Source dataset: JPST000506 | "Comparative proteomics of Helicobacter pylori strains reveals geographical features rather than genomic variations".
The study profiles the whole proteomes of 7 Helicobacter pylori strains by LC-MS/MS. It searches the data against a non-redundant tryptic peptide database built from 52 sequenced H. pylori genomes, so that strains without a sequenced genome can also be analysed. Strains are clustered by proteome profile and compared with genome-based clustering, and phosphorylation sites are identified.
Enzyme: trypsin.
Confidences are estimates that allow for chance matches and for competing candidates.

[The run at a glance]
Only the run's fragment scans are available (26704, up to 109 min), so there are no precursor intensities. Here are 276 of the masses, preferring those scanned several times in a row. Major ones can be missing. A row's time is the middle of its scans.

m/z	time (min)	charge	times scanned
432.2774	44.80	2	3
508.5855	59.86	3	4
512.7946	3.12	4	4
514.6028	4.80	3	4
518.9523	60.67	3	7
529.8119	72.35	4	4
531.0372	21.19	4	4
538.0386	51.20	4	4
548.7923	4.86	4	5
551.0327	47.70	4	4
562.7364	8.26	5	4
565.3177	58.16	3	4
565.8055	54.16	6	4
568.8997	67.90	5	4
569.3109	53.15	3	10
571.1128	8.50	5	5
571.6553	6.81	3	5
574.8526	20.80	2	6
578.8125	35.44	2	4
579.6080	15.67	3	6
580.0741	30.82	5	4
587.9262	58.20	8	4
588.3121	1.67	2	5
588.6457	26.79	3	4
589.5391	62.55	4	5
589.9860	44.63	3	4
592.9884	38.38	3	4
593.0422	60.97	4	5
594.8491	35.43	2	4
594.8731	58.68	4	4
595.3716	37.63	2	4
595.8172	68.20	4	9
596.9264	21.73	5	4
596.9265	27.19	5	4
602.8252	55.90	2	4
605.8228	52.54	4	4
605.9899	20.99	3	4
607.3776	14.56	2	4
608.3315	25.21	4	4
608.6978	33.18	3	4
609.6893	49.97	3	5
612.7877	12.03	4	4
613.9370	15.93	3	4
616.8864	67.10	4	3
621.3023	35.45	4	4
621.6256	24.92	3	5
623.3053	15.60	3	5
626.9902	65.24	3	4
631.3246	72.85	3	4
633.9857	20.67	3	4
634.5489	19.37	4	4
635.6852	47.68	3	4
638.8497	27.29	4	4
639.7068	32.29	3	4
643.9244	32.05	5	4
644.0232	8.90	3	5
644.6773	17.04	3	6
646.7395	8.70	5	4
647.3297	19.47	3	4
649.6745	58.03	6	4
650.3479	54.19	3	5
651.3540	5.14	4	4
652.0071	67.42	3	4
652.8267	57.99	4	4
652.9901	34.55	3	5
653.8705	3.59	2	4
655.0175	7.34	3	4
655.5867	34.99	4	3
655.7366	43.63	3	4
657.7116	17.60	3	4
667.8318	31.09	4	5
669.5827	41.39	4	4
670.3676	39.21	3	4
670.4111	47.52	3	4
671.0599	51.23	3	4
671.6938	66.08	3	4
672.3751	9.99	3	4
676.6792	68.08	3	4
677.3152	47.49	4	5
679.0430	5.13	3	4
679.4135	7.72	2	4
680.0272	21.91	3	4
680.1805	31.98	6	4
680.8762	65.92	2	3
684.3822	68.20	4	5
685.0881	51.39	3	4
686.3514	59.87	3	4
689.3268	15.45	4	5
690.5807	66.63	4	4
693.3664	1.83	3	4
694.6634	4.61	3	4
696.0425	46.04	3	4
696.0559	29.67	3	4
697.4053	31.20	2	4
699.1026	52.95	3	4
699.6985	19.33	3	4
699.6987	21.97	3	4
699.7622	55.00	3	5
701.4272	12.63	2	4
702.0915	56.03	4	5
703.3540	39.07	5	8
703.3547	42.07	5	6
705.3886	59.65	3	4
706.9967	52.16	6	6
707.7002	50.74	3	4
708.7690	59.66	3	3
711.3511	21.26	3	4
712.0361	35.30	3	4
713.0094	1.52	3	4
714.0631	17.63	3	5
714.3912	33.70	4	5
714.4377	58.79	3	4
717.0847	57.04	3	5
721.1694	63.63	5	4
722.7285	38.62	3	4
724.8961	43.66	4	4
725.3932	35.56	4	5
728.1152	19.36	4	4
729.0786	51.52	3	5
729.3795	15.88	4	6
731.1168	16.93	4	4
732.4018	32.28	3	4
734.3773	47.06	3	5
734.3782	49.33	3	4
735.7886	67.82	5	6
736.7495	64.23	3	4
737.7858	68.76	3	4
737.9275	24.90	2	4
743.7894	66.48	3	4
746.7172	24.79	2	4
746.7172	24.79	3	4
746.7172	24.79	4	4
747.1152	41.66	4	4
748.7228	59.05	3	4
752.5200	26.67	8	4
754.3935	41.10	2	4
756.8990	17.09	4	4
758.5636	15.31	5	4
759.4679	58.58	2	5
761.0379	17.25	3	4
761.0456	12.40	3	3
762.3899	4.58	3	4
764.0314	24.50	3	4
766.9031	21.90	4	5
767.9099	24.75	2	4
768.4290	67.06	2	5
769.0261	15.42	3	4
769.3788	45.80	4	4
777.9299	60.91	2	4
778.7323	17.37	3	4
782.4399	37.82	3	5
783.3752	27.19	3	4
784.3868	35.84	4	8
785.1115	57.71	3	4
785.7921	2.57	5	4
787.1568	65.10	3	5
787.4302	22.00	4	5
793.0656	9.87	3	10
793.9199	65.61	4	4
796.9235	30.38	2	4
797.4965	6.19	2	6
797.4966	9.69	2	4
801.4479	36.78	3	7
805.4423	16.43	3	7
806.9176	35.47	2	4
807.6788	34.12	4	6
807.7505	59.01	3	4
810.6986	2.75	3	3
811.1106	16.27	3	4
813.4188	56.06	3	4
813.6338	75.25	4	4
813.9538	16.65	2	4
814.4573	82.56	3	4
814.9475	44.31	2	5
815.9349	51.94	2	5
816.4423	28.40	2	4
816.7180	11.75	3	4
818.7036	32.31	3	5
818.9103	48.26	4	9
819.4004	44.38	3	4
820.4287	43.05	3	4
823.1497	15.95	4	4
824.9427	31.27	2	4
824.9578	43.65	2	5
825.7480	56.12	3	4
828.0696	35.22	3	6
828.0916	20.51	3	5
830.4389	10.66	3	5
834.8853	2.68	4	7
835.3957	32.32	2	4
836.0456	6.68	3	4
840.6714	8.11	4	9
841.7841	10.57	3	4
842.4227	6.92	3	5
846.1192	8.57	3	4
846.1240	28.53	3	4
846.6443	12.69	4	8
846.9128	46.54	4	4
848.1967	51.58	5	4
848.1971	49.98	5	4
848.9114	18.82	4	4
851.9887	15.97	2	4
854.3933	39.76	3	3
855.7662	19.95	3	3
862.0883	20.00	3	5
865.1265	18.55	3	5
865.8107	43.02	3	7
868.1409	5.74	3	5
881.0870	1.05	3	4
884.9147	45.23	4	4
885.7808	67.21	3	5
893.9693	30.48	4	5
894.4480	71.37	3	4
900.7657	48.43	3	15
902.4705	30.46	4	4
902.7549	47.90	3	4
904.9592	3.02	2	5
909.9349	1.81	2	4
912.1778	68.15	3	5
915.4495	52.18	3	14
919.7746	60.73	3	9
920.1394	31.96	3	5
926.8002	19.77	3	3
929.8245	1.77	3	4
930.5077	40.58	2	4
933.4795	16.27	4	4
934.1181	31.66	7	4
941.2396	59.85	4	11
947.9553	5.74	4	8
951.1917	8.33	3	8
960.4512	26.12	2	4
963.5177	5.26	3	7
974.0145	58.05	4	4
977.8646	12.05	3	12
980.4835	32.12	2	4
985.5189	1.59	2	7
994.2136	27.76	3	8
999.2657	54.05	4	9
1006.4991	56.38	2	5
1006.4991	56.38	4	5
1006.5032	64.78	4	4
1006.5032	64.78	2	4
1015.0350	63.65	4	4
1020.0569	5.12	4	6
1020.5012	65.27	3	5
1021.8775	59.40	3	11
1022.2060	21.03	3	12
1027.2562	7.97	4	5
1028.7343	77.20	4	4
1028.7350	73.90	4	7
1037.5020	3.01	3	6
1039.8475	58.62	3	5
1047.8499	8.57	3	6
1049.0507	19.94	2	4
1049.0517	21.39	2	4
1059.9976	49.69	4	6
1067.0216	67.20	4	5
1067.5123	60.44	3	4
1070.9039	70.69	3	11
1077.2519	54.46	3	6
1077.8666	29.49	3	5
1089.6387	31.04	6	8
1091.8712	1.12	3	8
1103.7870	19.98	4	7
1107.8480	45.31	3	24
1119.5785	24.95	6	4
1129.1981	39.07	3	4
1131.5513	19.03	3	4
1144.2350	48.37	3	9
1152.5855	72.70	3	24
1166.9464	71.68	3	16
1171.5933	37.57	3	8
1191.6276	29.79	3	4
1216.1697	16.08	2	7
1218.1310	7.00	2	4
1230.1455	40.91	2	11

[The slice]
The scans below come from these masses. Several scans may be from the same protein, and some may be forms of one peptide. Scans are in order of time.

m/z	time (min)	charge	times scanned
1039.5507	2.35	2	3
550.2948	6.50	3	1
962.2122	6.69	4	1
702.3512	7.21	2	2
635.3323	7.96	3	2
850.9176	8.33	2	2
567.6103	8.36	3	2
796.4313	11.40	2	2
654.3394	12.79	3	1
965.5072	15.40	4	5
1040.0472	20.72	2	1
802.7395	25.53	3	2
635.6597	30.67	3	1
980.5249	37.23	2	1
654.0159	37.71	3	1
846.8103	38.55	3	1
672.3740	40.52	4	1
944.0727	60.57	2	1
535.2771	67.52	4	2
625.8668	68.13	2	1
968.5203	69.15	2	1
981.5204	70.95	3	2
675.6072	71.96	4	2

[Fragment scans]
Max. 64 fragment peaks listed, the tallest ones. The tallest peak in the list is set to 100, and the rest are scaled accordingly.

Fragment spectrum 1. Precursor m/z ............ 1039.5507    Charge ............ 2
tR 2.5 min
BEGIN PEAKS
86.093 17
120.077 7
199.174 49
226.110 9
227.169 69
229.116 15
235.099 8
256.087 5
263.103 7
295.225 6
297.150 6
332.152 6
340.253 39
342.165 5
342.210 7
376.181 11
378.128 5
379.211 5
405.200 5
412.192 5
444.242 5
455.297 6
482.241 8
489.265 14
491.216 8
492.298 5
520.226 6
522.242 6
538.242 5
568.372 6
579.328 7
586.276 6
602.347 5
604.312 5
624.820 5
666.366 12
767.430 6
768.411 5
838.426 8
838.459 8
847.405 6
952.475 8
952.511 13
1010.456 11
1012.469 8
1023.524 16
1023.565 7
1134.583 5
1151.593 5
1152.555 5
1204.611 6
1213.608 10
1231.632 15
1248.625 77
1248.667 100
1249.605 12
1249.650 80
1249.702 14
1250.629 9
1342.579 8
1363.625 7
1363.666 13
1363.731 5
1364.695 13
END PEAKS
Interpretation: ILLIDFDPQANATSSLGFR, secure, 99%
Protein: ParA family protein (F7218_06270, A0A1Q2PBS4)
Fragment annotation:
340.253,b3
378.128,DFD internal
379.211,y3
482.241,PQANA internal
491.216,IDFD internal
492.298,y4
568.372,b5
579.328,y5
624.820,y12 2+
666.366,y6
838.426,y8
952.475,y9
1023.524,y10
1151.593,y11
1248.625,y12
1363.666,y13

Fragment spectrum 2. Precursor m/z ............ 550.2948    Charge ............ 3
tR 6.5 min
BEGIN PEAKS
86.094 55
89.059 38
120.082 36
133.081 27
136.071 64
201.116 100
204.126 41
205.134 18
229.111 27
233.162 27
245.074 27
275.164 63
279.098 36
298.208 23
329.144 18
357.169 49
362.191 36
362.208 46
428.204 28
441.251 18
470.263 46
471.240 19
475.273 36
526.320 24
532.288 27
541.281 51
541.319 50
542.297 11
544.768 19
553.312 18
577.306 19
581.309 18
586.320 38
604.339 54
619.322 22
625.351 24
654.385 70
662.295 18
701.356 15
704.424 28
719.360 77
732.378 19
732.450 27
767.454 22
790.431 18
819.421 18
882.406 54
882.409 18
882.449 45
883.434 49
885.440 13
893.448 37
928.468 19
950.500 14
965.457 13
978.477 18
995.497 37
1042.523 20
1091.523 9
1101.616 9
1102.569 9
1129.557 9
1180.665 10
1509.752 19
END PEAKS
Interpretation: DIQIAILYDELSAK(+57.02), outside chance, 35%; alternatively other, favoured, 65%
Protein: DUF904 domain-containing protein (DD776_02260, A0A3N5C890), if the peptide is right
Fragment annotation:
86.094,Imm-L/I
362.208,y3
470.263,b4
581.309,y10-H2O 2+
586.320,y5-H2O
604.339,y5
654.385,b6
701.356,y6-H2O
719.360,y6
767.454,b7
882.409,y7
978.477,y8-NH3
995.497,y8

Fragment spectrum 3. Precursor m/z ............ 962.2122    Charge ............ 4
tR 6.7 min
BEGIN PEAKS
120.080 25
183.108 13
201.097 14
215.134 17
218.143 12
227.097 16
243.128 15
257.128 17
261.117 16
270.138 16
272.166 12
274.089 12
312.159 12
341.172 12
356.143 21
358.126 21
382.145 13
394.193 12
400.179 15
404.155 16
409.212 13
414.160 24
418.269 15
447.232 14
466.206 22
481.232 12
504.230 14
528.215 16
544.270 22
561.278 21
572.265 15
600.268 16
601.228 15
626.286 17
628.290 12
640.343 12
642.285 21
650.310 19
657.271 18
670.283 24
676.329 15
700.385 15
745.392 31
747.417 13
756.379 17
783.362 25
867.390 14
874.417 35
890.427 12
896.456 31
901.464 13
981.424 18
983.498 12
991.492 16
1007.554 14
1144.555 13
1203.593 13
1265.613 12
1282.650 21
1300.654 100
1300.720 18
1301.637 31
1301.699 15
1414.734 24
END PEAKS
Interpretation: no reliable match

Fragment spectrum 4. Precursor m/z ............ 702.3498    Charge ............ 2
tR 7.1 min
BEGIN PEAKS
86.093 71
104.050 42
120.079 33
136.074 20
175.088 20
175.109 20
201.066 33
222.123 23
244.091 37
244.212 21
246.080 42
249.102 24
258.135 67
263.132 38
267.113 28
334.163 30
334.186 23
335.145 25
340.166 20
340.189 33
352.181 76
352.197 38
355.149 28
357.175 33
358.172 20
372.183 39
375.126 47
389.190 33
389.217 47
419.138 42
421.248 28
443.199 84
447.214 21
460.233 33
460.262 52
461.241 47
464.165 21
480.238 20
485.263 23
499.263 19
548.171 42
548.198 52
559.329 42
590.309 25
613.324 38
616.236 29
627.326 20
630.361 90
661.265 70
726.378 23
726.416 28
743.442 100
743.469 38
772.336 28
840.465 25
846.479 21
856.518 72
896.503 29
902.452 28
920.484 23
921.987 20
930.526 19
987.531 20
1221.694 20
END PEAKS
Interpretation: (+42.01)-MMNEIIAVANQK, secure, 99%
Protein: ParA family protein (F7218_06270, A0A1Q2PBS4)
Fragment annotation:
104.050,Imm-M
357.175,NEI internal
372.183,y3-NH3
389.217,y3
419.138,b3
559.329,y5
613.324,y6-NH3
630.361,y6
661.265,b5
726.416,y7-NH3
743.442,y7
856.518,y8

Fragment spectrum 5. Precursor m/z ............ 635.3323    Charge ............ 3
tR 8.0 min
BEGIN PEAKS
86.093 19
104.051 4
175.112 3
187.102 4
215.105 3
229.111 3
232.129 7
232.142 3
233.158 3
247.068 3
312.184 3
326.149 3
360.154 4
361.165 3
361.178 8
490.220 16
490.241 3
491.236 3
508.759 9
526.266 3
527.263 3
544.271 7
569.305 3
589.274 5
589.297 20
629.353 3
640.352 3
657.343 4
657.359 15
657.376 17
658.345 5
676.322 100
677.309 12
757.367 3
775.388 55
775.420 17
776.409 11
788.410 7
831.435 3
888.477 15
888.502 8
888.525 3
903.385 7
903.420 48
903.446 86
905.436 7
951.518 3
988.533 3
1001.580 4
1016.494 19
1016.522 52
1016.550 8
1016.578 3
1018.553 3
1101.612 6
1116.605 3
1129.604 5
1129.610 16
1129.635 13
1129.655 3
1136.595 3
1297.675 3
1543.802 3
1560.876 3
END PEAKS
Interpretation: RVNSSLMDLLVSVEEGR, secure, 99%
Protein: Outer membrane protein assembly factor BamA (bamA, O25369)
Fragment annotation:
104.051,Imm-M
232.142,y2
361.178,y3
490.220,y4
508.759,b9 2+
526.266,b5-H2O
527.263,b5-NH3
589.297,y5
640.352,b6-NH3
657.376,b6
658.345,b12 2+
676.322,y6
775.388,y7
788.410,b7
888.477,y8
903.446,b8
1001.580,y9
1016.522,b9
1101.612,a10
1116.605,y10
1129.604,b10
1297.675,b12-H2O
1543.802,b14

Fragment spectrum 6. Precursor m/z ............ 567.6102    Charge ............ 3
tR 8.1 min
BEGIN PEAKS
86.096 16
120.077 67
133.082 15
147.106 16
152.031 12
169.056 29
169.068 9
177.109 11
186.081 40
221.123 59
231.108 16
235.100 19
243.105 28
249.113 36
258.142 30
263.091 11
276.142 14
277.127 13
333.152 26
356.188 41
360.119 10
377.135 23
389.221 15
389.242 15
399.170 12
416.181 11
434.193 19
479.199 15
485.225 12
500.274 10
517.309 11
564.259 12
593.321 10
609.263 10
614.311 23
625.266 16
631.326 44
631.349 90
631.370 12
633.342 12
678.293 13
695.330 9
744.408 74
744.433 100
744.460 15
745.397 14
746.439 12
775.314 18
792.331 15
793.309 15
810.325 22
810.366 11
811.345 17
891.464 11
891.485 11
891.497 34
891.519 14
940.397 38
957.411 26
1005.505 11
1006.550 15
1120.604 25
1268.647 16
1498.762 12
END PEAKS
Interpretation: GQFTFNDFLNQIEK, probable, 90%
Protein: Signal recognition particle protein (ffh, P56005)
Fragment annotation:
86.096,Imm-L/I
258.142,y2-H2O
333.152,b3
389.242,y3
500.274,y4-NH3
517.309,y4
564.259,b5-NH3
614.311,y5-NH3
631.349,y5
678.293,b6-NH3
695.330,b6
744.433,y6
792.331,b7-H2O
793.309,b7-NH3
891.497,y7
940.397,b8-NH3
957.411,b8

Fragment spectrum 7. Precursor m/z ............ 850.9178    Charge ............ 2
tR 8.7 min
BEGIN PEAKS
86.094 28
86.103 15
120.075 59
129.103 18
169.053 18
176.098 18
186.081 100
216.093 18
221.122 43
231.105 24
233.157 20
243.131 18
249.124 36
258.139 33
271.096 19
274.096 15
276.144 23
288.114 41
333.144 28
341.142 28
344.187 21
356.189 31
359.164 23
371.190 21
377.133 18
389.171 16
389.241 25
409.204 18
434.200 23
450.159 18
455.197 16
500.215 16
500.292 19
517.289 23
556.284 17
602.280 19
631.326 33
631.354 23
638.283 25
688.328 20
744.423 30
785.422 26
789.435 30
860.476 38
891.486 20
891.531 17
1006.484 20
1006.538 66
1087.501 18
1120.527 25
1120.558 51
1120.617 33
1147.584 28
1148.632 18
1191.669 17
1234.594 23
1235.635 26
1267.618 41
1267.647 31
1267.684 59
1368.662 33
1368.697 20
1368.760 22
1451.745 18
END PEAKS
Same neutral mass as scan 6, at another charge. Recurring here: that scan's y3, y5, y6 and y7.
Interpretation: GQFTFNDFLNQIEK, secure, 99%
Protein: Signal recognition particle protein (ffh, P56005)
Fragment annotation:
86.094,Imm-L/I
129.103,y1-H2O
258.139,y2-H2O
356.189,LNQ internal
371.190,QIE internal
389.241,y3
434.200,b4
517.289,y4
631.354,y5
744.423,y6
891.486,y7
1006.538,y8
1120.558,y9
1267.618,y10
1368.662,y11

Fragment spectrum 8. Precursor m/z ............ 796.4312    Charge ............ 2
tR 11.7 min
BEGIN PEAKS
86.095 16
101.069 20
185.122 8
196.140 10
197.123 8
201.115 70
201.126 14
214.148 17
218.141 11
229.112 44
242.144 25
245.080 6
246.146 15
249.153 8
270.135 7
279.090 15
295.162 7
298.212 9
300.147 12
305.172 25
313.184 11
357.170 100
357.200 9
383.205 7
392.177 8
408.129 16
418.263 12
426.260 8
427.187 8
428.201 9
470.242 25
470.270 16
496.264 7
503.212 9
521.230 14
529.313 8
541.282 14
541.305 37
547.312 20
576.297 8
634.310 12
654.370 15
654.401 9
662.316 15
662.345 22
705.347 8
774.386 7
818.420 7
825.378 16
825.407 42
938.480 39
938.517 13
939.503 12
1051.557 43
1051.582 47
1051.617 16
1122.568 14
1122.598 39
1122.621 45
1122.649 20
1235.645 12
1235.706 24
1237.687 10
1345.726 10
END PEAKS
Interpretation: DIQIAILYDELSAK, secure, 99%
Protein: DUF904 domain-containing protein (DD776_02260, A0A3N5C890)
Fragment annotation:
86.095,Imm-L/I
101.069,Imm-Q
201.126,a2
298.212,IAI internal
357.170,b3
418.263,y4
470.270,b4
541.305,b5
547.312,y5
654.370,b6
662.345,y6
825.407,y7
938.480,y8
1051.557,y9
1122.598,y10
1235.706,y11
1345.726,y12-H2O

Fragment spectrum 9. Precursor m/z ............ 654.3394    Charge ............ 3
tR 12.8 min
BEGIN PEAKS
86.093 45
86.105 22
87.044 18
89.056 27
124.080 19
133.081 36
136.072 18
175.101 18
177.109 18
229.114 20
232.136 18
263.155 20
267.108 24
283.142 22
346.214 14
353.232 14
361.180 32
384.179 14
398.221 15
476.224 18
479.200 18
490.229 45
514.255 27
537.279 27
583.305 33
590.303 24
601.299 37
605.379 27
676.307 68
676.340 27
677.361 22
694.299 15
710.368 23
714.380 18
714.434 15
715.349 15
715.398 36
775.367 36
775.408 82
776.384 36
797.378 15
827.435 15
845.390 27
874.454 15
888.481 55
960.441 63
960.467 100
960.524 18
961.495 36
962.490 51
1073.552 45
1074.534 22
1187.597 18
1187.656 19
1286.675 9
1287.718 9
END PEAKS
Compared with scan 5, this peptide measures about 57.02 Da heavier. The peaks in common include scan 5's y3, y4 and y8. Moved by the same mass, divided by the ion's charge: scan 5's b6 to 714.380, b8 to 960.467, b9 to 1073.552, b9 2+ to 537.279.
Interpretation: (+57.02)-RVNSSLMDLLVSVEEGR, uncertain, 60%; alternatively other, uncertain, 40%
Protein: Outer membrane protein assembly factor BamA (bamA, O25369), if the peptide is right
Fragment annotation:
361.180,y3
490.229,y4
537.279,b9 2+
583.305,b5-H2O
601.299,b5
676.340,y6
714.380,b6
775.408,y7
827.435,b7-H2O
874.454,y16 2+
888.481,y8
960.467,b8
1073.552,b9

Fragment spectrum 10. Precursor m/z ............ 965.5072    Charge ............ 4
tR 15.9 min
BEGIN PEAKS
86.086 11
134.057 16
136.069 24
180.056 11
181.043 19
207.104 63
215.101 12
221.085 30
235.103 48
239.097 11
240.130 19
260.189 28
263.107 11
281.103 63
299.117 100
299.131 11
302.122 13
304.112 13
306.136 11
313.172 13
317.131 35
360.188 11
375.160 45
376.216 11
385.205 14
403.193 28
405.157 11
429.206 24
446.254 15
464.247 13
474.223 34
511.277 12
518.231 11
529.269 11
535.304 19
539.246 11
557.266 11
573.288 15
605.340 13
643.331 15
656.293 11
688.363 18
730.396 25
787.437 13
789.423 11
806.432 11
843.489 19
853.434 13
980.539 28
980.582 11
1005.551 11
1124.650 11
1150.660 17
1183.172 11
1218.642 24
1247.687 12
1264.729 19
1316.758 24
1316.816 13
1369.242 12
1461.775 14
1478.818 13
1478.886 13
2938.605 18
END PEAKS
Interpretation: none found

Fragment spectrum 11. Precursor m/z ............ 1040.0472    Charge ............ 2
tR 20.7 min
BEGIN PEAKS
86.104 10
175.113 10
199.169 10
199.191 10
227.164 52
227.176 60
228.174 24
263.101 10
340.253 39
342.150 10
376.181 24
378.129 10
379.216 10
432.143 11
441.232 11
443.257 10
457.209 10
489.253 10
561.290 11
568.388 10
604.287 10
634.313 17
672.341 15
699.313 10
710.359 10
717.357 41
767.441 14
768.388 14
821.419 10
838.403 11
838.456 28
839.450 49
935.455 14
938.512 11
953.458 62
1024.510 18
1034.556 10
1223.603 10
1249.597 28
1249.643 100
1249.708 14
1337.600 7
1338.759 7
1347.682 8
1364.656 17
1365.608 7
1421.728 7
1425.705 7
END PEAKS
Compared with scan 1, this peptide measures about 0.99 Da heavier. Recurring here: that scan's b3 and y3. Shifted by that mass: scan 1's y9 to 953.458, y10 to 1024.510, y12 to 1249.597, y13 to 1364.656.
Interpretation: ILLIDFDPQAN(+0.98)ATSSLGFR, favoured, 70%; alternatively other, outside chance, 30%
Protein: ParA family protein (F7218_06270, A0A1Q2PBS4), if the peptide is right
Fragment annotation:
227.176,b2
340.253,b3
378.129,DFD internal
379.216,y3
821.419,y8-NH3
838.456,y8
935.455,y9-H2O
953.458,y9
1024.510,y10
1249.597,y12
1364.656,y13

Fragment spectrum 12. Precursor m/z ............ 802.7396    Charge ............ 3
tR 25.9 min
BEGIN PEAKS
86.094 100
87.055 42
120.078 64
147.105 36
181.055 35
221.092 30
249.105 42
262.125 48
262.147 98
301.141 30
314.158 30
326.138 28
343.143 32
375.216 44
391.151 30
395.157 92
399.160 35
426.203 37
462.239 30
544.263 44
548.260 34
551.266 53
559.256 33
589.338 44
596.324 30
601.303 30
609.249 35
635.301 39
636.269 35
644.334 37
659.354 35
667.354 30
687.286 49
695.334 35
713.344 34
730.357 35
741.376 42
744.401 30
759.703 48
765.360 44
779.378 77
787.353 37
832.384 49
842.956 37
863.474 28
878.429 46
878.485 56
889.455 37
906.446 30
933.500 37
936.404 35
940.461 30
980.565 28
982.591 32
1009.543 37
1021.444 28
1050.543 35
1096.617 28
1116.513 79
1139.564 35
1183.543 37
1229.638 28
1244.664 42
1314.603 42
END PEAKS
Interpretation: unassigned

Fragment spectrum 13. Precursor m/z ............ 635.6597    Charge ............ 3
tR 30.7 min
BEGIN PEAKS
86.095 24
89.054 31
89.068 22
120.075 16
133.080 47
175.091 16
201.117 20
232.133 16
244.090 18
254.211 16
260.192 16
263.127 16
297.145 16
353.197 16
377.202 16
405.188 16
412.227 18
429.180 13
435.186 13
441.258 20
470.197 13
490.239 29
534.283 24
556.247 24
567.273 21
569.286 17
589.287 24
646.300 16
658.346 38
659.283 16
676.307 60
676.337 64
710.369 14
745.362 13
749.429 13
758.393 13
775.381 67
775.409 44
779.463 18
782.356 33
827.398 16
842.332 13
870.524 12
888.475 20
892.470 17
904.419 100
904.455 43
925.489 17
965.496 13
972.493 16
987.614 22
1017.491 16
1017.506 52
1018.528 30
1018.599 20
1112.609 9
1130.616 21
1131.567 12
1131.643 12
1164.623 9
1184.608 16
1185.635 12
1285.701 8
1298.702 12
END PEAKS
Against scan 5, this peptide measures about 0.98 Da heavier. The peaks in common include that scan's y5, y6, y7 and y8. Moved by the same mass: scan 5's b6 to 658.346, b8 to 904.419, b9 to 1017.506.
Interpretation: RVN(+0.98)SSLMDLLVSVEEGR, uncertain, 60%; alternatively other, uncertain, 40%
Protein: Outer membrane protein assembly factor BamA (bamA, O25369), if the peptide is right
Fragment annotation:
86.095,Imm-L/I
353.197,b3-H2O
589.287,y5
658.346,b6
676.337,y6
775.381,y7
888.475,y8
904.419,b8
1017.506,b9
1298.702,b12-H2O

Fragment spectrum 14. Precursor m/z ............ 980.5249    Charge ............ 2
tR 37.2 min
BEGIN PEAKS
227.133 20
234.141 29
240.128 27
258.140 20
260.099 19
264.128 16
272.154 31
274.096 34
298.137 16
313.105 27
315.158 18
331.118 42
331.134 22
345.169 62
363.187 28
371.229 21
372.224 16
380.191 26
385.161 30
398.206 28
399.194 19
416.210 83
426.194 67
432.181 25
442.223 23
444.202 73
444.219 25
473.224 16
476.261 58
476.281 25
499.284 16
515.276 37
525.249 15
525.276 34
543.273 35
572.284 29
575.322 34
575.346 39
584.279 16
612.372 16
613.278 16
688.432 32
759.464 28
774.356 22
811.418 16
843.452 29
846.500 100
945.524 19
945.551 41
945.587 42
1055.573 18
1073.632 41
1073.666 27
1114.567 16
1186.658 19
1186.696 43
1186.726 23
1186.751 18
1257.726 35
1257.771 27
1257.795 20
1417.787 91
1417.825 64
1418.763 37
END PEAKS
Interpretation: TGDGLVC(+57.02)ALQVSALVLESK, secure, 99%
Protein: Phosphoglucosamine mutase (glmM, P25177)
Fragment annotation:
234.141,y2
363.187,y3
371.229,VSAL internal
426.194,b5-H2O
444.202,b5
525.276,b6-H2O
543.273,b6
575.346,y5
688.432,y6
759.464,y7
774.356,b8
846.500,y8
945.551,y9
1073.632,y10
1114.567,b11
1186.696,y11
1257.726,y12
1417.787,y13

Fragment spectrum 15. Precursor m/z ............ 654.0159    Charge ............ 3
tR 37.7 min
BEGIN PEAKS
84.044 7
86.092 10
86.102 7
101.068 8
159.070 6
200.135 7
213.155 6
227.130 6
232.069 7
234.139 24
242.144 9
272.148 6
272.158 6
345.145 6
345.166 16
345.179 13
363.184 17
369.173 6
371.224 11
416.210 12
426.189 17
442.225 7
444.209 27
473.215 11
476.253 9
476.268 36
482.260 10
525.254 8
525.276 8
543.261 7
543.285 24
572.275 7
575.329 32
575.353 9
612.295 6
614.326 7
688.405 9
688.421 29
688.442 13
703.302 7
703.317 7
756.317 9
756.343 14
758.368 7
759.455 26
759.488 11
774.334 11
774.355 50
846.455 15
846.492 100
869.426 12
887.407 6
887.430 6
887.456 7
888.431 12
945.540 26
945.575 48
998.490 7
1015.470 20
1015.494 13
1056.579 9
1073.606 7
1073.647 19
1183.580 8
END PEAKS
The same neutral mass as scan 14, at another charge and at about the same time. The peaks in common include that scan's b5, b6, b8, y3, y6, y7 and y8.
Interpretation: TGDGLVC(+57.02)ALQVSALVLESK, secure, 99%
Protein: Phosphoglucosamine mutase (glmM, P25177)
Fragment annotation:
84.044,Imm-E-H2O
272.158,SAL internal
345.179,y3-H2O
363.184,y3
371.224,y7-H2O 2+
416.210,a5
444.209,b5
473.215,C(+57.02)ALQ internal
476.268,y4
525.276,b6-H2O
543.285,b6
575.329,y5
688.421,y6
703.302,b7
756.343,b8-H2O
759.455,y7
774.355,b8
846.492,y8
869.426,b9-H2O
887.430,b9
945.575,y9
1015.494,b10
1056.579,y10-NH3
1073.606,y10
1183.580,b12-H2O

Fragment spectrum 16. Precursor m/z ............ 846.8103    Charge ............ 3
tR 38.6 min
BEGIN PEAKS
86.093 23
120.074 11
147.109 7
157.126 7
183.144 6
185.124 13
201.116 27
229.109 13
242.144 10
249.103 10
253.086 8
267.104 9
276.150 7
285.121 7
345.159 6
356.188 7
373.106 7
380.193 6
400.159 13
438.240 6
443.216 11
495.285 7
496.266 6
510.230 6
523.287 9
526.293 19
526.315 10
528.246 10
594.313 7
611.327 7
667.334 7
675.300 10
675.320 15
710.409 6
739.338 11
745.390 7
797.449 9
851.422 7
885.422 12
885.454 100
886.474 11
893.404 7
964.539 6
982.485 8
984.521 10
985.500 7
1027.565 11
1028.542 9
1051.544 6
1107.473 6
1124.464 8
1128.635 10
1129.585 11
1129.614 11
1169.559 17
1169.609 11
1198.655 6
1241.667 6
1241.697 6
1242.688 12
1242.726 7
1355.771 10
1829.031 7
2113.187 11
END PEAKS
Interpretation: unknown

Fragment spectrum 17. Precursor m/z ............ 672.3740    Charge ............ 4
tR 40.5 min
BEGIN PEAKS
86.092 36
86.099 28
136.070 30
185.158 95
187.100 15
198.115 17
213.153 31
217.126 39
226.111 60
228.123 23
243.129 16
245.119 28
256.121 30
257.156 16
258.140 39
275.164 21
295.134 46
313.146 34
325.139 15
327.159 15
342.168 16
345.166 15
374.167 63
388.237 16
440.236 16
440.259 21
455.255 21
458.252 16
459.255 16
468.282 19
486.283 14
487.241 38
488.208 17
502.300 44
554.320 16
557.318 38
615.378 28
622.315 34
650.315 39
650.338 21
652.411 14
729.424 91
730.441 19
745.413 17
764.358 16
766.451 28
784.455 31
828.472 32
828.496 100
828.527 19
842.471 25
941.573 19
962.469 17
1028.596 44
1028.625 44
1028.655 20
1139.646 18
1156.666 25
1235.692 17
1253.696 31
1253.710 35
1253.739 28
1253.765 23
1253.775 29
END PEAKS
Interpretation: LVSSVALNPFELYPQSLVNLNIQK, probable, 90%
Protein: a variant or close relative of Phosphoglucosamine mutase (glmM, P25177)
Fragment annotation:
86.099,Imm-L/I
258.140,y2-NH3
374.167,PFE internal
468.282,b5-H2O
486.283,b5
502.300,y4
615.378,y5
650.315,PFELY internal
652.411,b7-H2O
729.424,y6
766.451,b8-H2O
784.455,b8
828.496,y7
941.573,y8
1028.596,b10
1139.646,y10-NH3
1156.666,y10
1235.692,y11-H2O
1253.696,b12-NH3
1253.710,y11

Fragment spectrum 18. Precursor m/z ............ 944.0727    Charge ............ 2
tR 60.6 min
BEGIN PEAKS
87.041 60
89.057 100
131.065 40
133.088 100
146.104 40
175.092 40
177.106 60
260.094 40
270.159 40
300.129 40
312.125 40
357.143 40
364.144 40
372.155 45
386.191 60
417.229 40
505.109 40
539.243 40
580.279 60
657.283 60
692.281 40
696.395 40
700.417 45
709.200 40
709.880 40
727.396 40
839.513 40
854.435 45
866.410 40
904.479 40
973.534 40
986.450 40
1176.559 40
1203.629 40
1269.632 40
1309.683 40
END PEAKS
Interpretation: no peptide assigned

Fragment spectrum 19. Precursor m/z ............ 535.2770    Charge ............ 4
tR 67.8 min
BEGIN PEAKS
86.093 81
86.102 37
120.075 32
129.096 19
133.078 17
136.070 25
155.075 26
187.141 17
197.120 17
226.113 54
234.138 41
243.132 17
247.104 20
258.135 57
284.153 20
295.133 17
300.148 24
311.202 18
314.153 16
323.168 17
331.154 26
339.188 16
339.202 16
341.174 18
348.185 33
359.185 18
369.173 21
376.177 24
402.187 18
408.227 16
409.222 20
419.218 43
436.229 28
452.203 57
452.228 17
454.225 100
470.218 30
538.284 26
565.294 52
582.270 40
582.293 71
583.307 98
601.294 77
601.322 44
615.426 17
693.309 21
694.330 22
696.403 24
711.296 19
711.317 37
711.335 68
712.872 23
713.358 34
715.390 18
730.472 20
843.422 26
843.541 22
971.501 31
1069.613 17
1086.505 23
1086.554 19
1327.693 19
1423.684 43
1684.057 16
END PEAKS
Interpretation: EGSLTLIPGALDFLEYANSK, probable, 90%
Protein: 5'-nucleotidase, lipoprotein e(P4) family (EC547_04530, A0AB37V017)
Fragment annotation:
339.202,IPGA internal
348.185,y3
369.173,b4-H2O
419.218,y4
470.218,b5-H2O
582.293,y5
583.307,b6-H2O
601.322,b6
693.309,y6-H2O
696.403,b7-H2O
711.335,y6
712.872,y13 2+
971.501,y8
1086.505,y9

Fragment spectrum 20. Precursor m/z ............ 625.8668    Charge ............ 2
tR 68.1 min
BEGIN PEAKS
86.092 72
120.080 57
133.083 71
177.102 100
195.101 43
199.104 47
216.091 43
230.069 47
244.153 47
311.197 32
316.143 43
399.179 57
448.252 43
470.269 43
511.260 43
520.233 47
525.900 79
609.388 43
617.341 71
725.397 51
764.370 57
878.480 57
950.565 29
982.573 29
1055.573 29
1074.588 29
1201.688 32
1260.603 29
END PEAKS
Interpretation: none found

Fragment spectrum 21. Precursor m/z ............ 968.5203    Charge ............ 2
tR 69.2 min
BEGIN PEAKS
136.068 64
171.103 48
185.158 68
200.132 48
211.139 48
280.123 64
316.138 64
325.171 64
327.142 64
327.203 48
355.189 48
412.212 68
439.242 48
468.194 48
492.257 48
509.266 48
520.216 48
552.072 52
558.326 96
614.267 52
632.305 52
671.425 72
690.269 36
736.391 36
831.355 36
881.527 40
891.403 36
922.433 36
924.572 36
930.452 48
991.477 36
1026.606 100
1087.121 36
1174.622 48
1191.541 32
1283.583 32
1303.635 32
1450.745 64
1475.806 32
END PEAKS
Interpretation: no reliable match

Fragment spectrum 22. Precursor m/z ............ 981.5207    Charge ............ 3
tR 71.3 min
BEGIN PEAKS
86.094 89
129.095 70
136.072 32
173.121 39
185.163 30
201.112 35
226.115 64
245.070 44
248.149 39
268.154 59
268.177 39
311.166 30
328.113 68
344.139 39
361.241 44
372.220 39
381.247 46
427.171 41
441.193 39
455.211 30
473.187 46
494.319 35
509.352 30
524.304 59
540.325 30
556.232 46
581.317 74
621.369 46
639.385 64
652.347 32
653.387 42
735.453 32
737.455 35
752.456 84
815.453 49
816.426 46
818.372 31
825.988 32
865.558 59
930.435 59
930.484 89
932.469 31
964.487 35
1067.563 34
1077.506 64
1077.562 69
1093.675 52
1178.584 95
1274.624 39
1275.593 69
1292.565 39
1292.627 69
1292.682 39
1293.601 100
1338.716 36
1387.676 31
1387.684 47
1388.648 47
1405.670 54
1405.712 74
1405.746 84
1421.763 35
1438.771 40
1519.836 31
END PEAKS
Interpretation: DKKPAVILDLDETVLNTFDYAGYLTK, probable, 90%
Protein: 5'-nucleotidase, lipoprotein e(P4) family (EC547_04530, A0AB37V017)
Fragment annotation:
86.094,Imm-L/I
226.115,b2-H2O
361.241,y3
372.220,b3
381.247,PAVI internal
473.187,DLDE internal
524.304,y4
621.369,b6-H2O
639.385,b6
735.453,b7-NH3
752.456,b7
865.558,b8
1077.506,y9
1093.675,b10
1178.584,y10
1274.624,y11-H2O
1275.593,y11-NH3
1292.627,y11
1387.684,y12-H2O
1388.648,y12-NH3
1405.712,y12
1405.746,y25-NH3 2+
1421.763,b13-NH3
1438.771,b13
1519.836,b14-H2O

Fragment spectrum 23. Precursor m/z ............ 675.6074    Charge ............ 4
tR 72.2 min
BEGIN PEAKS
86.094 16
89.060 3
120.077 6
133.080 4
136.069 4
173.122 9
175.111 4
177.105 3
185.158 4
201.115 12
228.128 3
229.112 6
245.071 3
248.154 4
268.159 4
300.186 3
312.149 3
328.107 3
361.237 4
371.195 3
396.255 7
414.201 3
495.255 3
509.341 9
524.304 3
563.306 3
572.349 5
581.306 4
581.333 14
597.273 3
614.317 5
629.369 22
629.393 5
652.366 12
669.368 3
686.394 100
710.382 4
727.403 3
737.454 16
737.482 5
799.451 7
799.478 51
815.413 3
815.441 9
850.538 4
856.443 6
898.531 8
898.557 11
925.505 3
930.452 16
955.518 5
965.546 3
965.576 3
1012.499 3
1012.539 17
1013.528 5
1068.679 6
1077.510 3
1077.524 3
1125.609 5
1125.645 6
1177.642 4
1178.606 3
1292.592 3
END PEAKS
Relative to scan 22, the neutral mass is about 243.14 Da lighter. Shared peaks include scan 22's y4 and y9. Shifted by that mass: that scan's b6 to 396.255 (b4 here), b10 to 850.538 (b8 here).
Interpretation: KPAVILDLDETVLNTFDYAGYLTK, secure, 99%
Protein: 5'-nucleotidase, lipoprotein e(P4) family (EC547_04530, A0AB37V017)
Fragment annotation:
86.094,Imm-L/I
396.255,b4
509.341,b5
524.304,y4
581.333,y5
652.366,y6
737.454,b7
815.441,y7
850.538,b8
930.452,y8
965.576,b9
1077.524,y9
1177.642,b11-H2O
1292.592,y11
Probable co-eluting peptide: SLVENAIEVGIVIGGGNIIR, 3+, precursor 675.05. Ions: y5 572.349, b6 614.317, y6 629.369, y7 686.394, y8 799.478, b8 856.443, b11 1125.609

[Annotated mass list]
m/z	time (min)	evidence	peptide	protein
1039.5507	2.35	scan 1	ILLIDFDPQANATSSLGFR	ParA family protein (A0A1Q2PBS4)
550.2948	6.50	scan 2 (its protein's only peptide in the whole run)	DIQIAILYDELSAK(+57.02) (only a guess)	DUF904 domain-containing protein (A0A3N5C890), if the peptide is right (rests on one peptide)
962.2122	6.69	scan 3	unknown	-
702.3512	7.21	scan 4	(+42.01)-MMNEIIAVANQK	ParA family protein (A0A1Q2PBS4)
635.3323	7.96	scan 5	RVNSSLMDLLVSVEEGR	bamA
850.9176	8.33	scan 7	GQFTFNDFLNQIEK	ffh
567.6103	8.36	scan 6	GQFTFNDFLNQIEK	ffh
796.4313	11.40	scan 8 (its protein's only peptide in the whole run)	DIQIAILYDELSAK	DUF904 domain-containing protein (A0A3N5C890) (rests on one peptide)
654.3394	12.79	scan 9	(+57.02)-RVNSSLMDLLVSVEEGR (uncertain)	bamA, if the peptide is right
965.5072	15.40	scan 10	unknown	-
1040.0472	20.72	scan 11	ILLIDFDPQAN(+0.98)ATSSLGFR (uncertain)	ParA family protein (A0A1Q2PBS4), if the peptide is right
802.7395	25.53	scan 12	unknown	-
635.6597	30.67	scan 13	RVN(+0.98)SSLMDLLVSVEEGR (uncertain)	bamA, if the peptide is right
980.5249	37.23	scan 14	TGDGLVC(+57.02)ALQVSALVLESK	glmM
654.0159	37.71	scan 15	TGDGLVC(+57.02)ALQVSALVLESK	glmM
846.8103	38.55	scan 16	unknown	-
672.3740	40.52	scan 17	LVSSVALNPFELYPQSLVNLNIQK	a variant or close relative of glmM
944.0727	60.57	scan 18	unknown	-
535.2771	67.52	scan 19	EGSLTLIPGALDFLEYANSK	5'-nucleotidase, lipoprotein e(P4) family (A0AB37V017)
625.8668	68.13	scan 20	unknown	-
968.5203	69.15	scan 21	unknown	-
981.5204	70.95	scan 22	DKKPAVILDLDETVLNTFDYAGYLTK	5'-nucleotidase, lipoprotein e(P4) family (A0AB37V017)
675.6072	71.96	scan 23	KPAVILDLDETVLNTFDYAGYLTK	5'-nucleotidase, lipoprotein e(P4) family (A0AB37V017)

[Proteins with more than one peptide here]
- Scans 1 and 4: 2 peptides of ParA family protein (F7218_06270, A0A1Q2PBS4). These scans cover residues 1-12 and 35-53 of its 265 residues. Scan 11 may belong here too.
- Scans 14, 15 and 17: 2 peptides of Phosphoglucosamine mutase (glmM, P25177) or of its close relatives.
- Scans 19, 22 and 23: 3 peptides of 5'-nucleotidase, lipoprotein e(P4) family (EC547_04530, A0AB37V017). These scans cover residues 65-90 and 106-125 of its 245 residues.